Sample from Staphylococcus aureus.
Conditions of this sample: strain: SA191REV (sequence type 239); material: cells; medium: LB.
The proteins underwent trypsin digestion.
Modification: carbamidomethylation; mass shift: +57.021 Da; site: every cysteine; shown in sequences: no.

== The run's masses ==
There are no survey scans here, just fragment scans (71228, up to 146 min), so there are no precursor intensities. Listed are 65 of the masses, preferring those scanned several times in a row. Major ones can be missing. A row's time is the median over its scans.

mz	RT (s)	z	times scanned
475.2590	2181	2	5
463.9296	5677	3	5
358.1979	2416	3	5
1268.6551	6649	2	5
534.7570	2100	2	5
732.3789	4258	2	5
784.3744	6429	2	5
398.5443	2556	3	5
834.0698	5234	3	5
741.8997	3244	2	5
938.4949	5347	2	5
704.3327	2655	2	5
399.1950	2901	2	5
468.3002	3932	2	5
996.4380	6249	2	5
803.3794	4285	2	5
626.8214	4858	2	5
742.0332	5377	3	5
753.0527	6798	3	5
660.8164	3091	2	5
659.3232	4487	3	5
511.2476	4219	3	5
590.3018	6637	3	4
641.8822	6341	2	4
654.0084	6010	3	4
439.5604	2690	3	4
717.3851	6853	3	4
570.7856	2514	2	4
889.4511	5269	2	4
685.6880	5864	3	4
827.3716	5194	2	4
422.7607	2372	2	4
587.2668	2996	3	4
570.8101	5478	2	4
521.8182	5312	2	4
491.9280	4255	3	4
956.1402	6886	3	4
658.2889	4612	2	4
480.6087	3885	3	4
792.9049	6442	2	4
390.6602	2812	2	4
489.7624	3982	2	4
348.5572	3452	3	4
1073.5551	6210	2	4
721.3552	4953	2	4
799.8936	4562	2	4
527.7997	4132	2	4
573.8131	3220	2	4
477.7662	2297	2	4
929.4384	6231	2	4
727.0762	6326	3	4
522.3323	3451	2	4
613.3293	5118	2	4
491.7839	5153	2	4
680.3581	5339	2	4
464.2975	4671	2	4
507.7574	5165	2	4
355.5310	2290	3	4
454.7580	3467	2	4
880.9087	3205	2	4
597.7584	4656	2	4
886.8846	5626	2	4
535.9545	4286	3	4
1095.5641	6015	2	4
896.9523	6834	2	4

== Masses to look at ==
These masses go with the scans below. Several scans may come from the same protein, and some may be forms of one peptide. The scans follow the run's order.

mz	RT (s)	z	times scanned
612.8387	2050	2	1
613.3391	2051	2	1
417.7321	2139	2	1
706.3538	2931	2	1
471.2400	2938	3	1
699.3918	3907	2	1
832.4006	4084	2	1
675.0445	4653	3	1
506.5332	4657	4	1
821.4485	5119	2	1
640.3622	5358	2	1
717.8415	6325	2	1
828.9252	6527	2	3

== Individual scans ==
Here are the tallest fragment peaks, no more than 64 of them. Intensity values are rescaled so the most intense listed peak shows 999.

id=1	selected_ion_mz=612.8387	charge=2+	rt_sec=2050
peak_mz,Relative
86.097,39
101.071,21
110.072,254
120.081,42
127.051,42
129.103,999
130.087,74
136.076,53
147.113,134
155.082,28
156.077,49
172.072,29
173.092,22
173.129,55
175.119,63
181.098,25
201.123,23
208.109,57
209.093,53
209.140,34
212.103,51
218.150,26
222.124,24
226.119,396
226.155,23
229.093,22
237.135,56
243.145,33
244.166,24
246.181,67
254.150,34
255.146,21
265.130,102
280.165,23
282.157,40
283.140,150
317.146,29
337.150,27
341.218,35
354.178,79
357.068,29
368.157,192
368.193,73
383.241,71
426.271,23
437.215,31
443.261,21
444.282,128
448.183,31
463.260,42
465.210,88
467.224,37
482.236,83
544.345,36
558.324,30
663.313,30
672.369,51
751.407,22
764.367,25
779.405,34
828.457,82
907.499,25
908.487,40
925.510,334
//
Call: GNKPGVNNPTVK 0.99
Fragment ions:
129.103,y1-H2O
925.510,y9
283.140,b3-NH3
147.113,y1
444.282,y4
482.236,PGVNN internal
828.457,y8
130.087,y1-NH3
368.193,PGVN internal
246.181,y2
672.369,y6
463.260,y9++
282.157,b3-H2O
908.487,y9-NH3
254.150,PGV internal
437.215,b5-NH3
558.324,y5
172.072,b2
764.367,b8-NH3
907.499,y9-H2O
426.271,y4-H2O

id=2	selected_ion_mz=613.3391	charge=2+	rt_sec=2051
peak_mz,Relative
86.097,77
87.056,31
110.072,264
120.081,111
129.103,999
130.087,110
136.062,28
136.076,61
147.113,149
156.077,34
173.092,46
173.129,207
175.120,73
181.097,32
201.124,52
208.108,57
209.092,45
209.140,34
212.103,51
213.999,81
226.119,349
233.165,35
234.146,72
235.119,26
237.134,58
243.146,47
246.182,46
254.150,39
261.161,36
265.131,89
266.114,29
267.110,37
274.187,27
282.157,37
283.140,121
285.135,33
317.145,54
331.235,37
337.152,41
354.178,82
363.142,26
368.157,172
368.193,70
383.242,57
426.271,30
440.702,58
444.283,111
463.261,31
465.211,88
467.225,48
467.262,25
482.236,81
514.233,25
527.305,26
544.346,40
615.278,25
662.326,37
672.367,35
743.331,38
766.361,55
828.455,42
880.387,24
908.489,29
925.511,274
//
Call: GNKPGVNNPTVK at M+1 0.99
Fragment ions:
129.103,y1-H2O
925.511,y9
147.113,y1
283.140,b3-NH3
444.283,y4
130.087,y1-NH3
246.182,y2
828.455,y8
282.157,b3-H2O
672.367,y6
463.261,y9++
87.056,immonium N
426.271,y4-H2O
908.489,y9-NH3
527.305,y10++

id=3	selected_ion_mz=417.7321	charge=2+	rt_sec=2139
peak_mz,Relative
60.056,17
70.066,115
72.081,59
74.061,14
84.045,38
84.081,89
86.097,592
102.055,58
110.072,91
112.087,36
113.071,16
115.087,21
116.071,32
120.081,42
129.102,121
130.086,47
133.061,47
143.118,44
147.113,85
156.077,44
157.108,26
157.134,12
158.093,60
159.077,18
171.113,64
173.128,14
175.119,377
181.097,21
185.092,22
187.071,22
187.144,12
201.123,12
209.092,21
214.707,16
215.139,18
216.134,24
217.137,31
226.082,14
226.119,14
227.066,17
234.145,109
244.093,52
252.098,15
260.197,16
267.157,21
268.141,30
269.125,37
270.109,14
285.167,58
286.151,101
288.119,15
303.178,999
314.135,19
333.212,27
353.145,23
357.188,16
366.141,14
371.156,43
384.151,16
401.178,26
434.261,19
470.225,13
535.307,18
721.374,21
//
Call: LGETTVSK 0.99
Fragment ions:
86.097,immonium L/I
129.102,y1-H2O
234.145,y2
84.081,immonium K-NH3
147.113,y1
171.113,b2
72.081,immonium V
102.055,immonium E
130.086,y1-NH3
143.118,a2
84.045,immonium E-H2O
333.212,y3
216.134,y2-H2O
721.374,y7
434.261,y4
535.307,y5
288.119,GET internal
270.109,GET-H2O internal
74.061,immonium T

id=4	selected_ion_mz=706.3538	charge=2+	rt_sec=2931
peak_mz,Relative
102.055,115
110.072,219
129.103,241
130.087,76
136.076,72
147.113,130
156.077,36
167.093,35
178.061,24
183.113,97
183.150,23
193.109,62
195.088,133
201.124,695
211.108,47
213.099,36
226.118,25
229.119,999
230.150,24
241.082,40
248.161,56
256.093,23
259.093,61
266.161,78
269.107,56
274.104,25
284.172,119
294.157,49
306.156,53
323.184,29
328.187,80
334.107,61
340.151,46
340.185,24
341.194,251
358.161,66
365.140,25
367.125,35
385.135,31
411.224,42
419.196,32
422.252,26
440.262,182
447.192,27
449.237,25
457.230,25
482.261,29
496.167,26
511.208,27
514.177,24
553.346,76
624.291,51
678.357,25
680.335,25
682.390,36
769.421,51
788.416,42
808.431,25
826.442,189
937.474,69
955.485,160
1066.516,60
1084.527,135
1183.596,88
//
Call: VEVEEGSEIVGHK 0.99
Fragment ions:
229.119,b2
201.124,a2
341.194,y3
129.103,y1-H2O
110.072,immonium H
826.442,y8
440.262,y4
955.485,y9
1084.527,y10
195.088,GH internal
147.113,y1
284.172,y2
102.055,immonium E
1183.596,y11
328.187,b3
266.161,y2-H2O
553.346,y5
130.087,y1-NH3
937.474,y9-H2O
358.161,EVE internal
259.093,EE internal
1066.516,y10-H2O
769.421,y7
294.157,VGH internal
211.108,b2-H2O
340.151,EVE-H2O internal
241.082,EE-H2O internal
682.390,y6
167.093,GH-CO internal
323.184,y3-H2O
422.252,y4-H2O
808.431,y8-H2O
274.104,EGS internal
457.230,b4
256.093,EGS-H2O internal

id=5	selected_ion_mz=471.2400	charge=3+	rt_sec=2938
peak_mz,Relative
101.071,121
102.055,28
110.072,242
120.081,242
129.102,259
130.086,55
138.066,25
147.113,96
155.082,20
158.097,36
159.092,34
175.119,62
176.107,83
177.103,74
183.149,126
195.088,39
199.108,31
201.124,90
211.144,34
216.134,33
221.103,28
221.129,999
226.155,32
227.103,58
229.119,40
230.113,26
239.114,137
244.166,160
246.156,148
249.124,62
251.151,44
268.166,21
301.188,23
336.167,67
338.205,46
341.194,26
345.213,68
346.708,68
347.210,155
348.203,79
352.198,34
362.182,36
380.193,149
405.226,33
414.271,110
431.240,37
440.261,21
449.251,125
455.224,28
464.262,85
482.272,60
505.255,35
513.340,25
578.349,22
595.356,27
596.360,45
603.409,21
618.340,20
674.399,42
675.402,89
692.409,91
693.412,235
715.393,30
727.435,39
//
The same neutral mass as scan 4, at another charge and at about the same time. Recurring here: scan 4's b2, y1, y3 and y4.
Call: VEVEEGSEIVGHK 0.90
Fragment ions:
129.102,y1-H2O
110.072,immonium H
147.113,y1
201.124,a2
130.086,y1-NH3
229.119,b2
362.182,y10+++
102.055,immonium E
341.194,y3
440.261,y4
Looks chimeric with: TFPLHTPK, 2+, precursor 470.77. Ions: y2 244.166, b2 249.124, y3 345.213, y4 482.272, y5 595.356, y6 692.409

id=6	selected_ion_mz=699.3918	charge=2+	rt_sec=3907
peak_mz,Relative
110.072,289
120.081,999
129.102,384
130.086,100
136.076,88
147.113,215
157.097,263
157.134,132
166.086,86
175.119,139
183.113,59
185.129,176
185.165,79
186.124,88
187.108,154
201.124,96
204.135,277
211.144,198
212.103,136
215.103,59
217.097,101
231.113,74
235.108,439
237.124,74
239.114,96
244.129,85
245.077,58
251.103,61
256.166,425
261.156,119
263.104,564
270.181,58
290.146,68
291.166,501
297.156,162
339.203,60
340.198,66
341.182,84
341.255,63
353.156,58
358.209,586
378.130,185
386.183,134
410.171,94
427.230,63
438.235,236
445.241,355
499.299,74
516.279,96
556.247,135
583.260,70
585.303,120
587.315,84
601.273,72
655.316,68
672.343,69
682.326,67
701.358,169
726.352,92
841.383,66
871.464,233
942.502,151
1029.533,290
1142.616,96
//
Call: VGVLSAGINAASPNK 0.99
Fragment ions:
358.209,y3
256.166,b3
129.102,a2
445.241,y4
1029.533,y11
157.097,b2
871.464,y9
147.113,y1
701.358,y7
942.502,y10
261.156,y2
130.086,y1-NH3
1142.616,y12
516.279,y5
244.129,y2-NH3
587.315,y6
341.182,y3-NH3
340.198,y3-H2O
427.230,y4-H2O
270.181,GVL internal

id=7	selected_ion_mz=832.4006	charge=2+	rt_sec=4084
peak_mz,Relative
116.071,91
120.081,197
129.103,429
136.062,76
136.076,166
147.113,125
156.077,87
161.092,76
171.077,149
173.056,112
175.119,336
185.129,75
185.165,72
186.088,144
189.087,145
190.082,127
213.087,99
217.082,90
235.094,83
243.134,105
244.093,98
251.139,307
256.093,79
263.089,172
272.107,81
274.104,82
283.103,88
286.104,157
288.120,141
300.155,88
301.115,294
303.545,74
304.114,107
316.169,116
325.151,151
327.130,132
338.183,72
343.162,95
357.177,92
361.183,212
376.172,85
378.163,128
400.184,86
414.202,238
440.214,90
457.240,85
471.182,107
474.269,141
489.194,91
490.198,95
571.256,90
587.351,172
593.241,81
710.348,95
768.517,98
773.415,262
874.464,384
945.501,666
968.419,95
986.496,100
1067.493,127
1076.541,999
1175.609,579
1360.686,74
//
Call: STDGQVMATGEIIGER 0.99
Fragment ions:
1076.541,y10
945.501,y9
1175.609,y11
874.464,y8
175.119,y1
301.115,DGQ internal
773.415,y7
361.183,y3
587.351,y5
286.104,b3-H2O
171.077,b2-H2O
189.087,b2
186.088,GQ internal
288.120,TGE internal
474.269,y4
173.056,DG internal
304.114,b3
471.182,b5-H2O
243.134,EI internal
489.194,b5
217.082,TD internal
300.155,GEI internal
400.184,DGQV internal
457.240,y4-NH3
274.104,TDG internal
256.093,TDG-H2O internal
161.092,a2
1360.686,y13

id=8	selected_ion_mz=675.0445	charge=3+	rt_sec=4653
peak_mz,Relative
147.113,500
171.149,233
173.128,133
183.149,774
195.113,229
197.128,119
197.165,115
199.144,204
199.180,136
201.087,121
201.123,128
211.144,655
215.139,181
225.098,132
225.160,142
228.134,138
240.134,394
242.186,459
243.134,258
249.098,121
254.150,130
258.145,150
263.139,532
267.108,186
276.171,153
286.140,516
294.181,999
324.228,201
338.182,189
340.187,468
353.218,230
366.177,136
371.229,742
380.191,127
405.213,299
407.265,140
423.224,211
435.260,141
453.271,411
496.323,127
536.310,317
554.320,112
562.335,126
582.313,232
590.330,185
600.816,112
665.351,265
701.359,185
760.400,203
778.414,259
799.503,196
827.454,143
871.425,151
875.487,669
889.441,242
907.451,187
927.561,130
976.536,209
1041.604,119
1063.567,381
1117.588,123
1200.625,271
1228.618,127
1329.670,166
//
Call: LKEPIIEHSTPIELEFK 0.99
Fragment ions:
294.181,y2
371.229,b3
875.487,y7
286.140,STP internal
147.113,y1
340.187,EPI internal
242.186,b2
453.271,EPII internal
1063.567,y9
536.310,y4
405.213,y3-H2O
1200.625,y10
665.351,y5
778.414,y13++
582.313,PIELE internal
353.218,b3-H2O
423.224,y3
976.536,y8
324.228,PII internal
590.330,PIIEH internal
1329.670,y11
276.171,y2-H2O
225.160,b2-NH3
380.191,IEH internal
600.816,y10++

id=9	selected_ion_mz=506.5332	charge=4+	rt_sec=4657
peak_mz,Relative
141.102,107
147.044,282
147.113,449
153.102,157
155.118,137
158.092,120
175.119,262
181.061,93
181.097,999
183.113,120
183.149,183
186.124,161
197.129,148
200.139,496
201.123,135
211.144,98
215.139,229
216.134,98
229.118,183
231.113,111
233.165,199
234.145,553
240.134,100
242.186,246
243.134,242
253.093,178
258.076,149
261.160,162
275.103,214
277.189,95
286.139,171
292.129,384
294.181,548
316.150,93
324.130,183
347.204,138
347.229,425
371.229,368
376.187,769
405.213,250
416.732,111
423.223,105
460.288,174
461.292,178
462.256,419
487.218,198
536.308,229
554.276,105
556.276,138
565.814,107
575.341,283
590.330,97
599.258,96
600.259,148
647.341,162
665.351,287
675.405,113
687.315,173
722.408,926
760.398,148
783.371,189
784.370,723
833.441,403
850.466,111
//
The same neutral mass as scan 8, in a different charge state and at about the same time. The peaks in common include scan 8's b2, b3, y1, y2, y3, y4 and y5.
Call: LKEPIIEHSTPIELEFK 0.90
Fragment ions:
294.181,y2
147.113,y1
371.229,b3
665.351,y5
405.213,y3-H2O
242.186,b2
536.308,y4
647.341,y5-H2O
565.814,b10-H2O++
423.223,y3
Looks chimeric with: YQFLDLSK, 2+, precursor 507.27. Ions: y2 234.145, b2 292.129, y3 347.229, y4 462.256, y5 575.341, y6 722.408, y7 850.466

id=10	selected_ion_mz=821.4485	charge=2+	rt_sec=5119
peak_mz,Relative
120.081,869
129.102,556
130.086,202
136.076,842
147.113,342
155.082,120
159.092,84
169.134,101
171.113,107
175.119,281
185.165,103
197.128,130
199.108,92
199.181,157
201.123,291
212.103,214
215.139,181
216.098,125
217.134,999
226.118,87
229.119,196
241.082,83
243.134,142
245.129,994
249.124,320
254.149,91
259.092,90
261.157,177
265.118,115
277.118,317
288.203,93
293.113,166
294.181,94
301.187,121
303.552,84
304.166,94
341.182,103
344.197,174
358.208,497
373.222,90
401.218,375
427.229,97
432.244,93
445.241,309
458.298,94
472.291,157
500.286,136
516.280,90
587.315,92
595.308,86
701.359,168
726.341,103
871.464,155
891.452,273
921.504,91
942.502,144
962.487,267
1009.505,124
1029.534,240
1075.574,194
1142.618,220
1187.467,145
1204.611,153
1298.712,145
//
Compared with scan 6, this peptide measures about 244.11 Da heavier. Recurring here: scan 6's y4, y5, y6, y7, y9, y10, y11 and y12. Moved by the same mass: that scan's b2 to 401.218 (b4 here), b3 to 500.286 (b5 here).
Call: PFVGVLSAGINAASPNK 0.99
Fragment ions:
217.134,a2
245.129,b2
120.081,immonium F
129.102,y1-H2O
358.208,y3
401.218,b4
147.113,y1
445.241,y4
201.123,LS internal
1029.534,y11
1142.618,y12
212.103,PN internal
130.086,y1-NH3
261.157,y2
344.197,b3
701.359,y7
472.291,a5
871.464,y9
1298.712,y14
942.502,y10
500.286,b5
216.098,SAG internal
171.113,GI internal
341.182,y3-NH3
427.229,y4-H2O
304.166,FVG internal
587.315,y6
516.280,y5
373.222,a4

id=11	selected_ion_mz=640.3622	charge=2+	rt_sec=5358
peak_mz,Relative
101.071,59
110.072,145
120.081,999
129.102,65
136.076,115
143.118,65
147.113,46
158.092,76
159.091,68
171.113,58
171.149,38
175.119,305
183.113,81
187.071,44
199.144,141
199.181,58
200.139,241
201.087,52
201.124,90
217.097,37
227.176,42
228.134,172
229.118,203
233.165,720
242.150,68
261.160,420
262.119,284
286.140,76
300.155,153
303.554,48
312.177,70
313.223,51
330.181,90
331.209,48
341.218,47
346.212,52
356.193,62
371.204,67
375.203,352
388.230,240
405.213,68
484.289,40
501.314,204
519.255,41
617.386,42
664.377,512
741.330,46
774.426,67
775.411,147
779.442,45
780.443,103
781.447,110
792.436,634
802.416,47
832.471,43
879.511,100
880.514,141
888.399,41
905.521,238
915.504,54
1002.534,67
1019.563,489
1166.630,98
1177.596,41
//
Call: IFNIQYLGGVR 0.99
Fragment ions:
120.081,immonium F
233.165,a2
792.436,y7
664.377,y6
1019.563,y9
261.160,b2
375.203,b3
175.119,y1
262.119,FN internal
200.139,NI-CO internal
388.230,y4
905.521,y8
501.314,y5
228.134,NI internal
775.411,y7-NH3
136.076,immonium Y
1166.630,y10
158.092,y1-NH3
242.150,IQ internal
405.213,IQY internal
371.204,y4-NH3
1002.534,y9-NH3
143.118,LG-CO internal
356.193,NIQ internal
101.071,immonium Q
171.113,LG internal
331.209,y3
519.255,NIQY internal
484.289,y5-NH3

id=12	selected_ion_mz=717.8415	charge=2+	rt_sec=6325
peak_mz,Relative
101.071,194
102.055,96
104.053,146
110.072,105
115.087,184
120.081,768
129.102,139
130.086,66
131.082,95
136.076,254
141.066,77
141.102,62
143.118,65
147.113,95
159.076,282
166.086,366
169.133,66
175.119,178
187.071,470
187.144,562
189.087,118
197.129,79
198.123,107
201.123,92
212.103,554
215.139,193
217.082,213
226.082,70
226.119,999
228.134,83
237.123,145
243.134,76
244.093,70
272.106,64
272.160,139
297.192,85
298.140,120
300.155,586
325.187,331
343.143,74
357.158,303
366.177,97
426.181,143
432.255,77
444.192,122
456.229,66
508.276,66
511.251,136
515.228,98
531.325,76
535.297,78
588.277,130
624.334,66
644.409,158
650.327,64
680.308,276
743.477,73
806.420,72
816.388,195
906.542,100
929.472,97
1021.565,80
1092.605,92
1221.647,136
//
Call: GEIMPNIPQMSAF 0.60 / other 0.40
Fragment ions:
120.081,immonium F
300.155,b3
187.071,b2
166.086,y1
325.187,PNI internal
357.158,PQM internal
159.076,a2
680.308,y6
101.071,immonium Q
104.053,immonium M
237.123,y2
272.160,a3
444.192,PQMS internal
515.228,PQMSA internal
102.055,immonium E
343.143,MPN internal
456.229,IMPN internal

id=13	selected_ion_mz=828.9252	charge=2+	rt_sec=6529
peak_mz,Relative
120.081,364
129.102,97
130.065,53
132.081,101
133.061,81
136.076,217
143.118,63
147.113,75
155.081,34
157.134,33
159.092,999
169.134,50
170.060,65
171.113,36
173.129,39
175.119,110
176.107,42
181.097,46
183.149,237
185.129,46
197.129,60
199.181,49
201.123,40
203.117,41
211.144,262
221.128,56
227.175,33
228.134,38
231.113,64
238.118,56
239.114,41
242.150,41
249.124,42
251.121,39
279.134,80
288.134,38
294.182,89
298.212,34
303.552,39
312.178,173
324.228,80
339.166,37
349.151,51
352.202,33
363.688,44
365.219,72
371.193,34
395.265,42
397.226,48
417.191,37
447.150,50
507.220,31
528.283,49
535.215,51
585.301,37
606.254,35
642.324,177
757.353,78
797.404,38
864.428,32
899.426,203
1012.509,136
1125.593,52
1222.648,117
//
Call: FTWPLIAADGGYAFK 0.99
Fragment ions:
159.092,immonium W
120.081,immonium F
211.144,PL internal
183.149,PL-CO internal
136.076,immonium Y
899.426,y9
642.324,y6
1012.509,y10
1222.648,y12
129.102,y1-H2O
294.182,y2
324.228,PLI internal
757.353,y7
147.113,y1
365.219,y3
231.113,b2-H2O
221.128,a2
1125.593,y11
349.151,GGYA internal
528.283,y4
199.181,LI-CO internal
397.226,WPL internal
185.129,IA internal
249.124,b2
395.265,PLIA internal
288.134,TW internal
585.301,y5
417.191,b3-H2O
298.212,LIA internal
371.193,IAAD internal
227.175,LI internal
157.134,IA-CO internal

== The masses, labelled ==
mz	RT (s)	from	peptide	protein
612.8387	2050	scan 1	GNKPGVNNPTVK	Fibronectin-binding protein (A0A2C9TR65)
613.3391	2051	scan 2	GNKPGVNNPTVK at M+1	Fibronectin-binding protein (A0A2C9TR65)
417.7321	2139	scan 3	LGETTVSK	Fibronectin-binding protein (A0A2C9TR65)
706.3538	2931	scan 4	VEVEEGSEIVGHK	Fibronectin-binding protein (A0A2C9TR65)
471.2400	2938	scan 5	VEVEEGSEIVGHK	Fibronectin-binding protein (A0A2C9TR65)
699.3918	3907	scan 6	VGVLSAGINAASPNK	malE
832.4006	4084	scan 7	STDGQVMATGEIIGER	Fibronectin-binding protein (A0A2C9TR65)
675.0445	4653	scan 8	LKEPIIEHSTPIELEFK	Fibronectin-binding protein (A0A2C9TR65)
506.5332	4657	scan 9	LKEPIIEHSTPIELEFK	Fibronectin-binding protein (A0A2C9TR65)
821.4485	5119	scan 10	PFVGVLSAGINAASPNK	malE
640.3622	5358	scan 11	IFNIQYLGGVR	Fibronectin-binding protein (A0A2C9TR65)
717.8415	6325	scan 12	GEIMPNIPQMSAF (uncertain)	malE, if the peptide is right
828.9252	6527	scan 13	FTWPLIAADGGYAFK	malE

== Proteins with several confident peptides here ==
- Scans 1, 2, 3, 4, 5, 7, 8, 9 and 11: 6 peptides of Fibronectin-binding protein (EP54_14765, A0A2C9TR65). These scans cover residues 170-182, 238-253, 296-314, 360-371 and 479-495 of its 704 residues.
- Scans 6, 10 and 13: 3 peptides of Maltose/maltodextrin-binding periplasmic protein (malE, P0AEX9, Escherichia coli). These scans cover residues 182-196 and 283-299 of its 396 residues. Scan 12 may belong here too.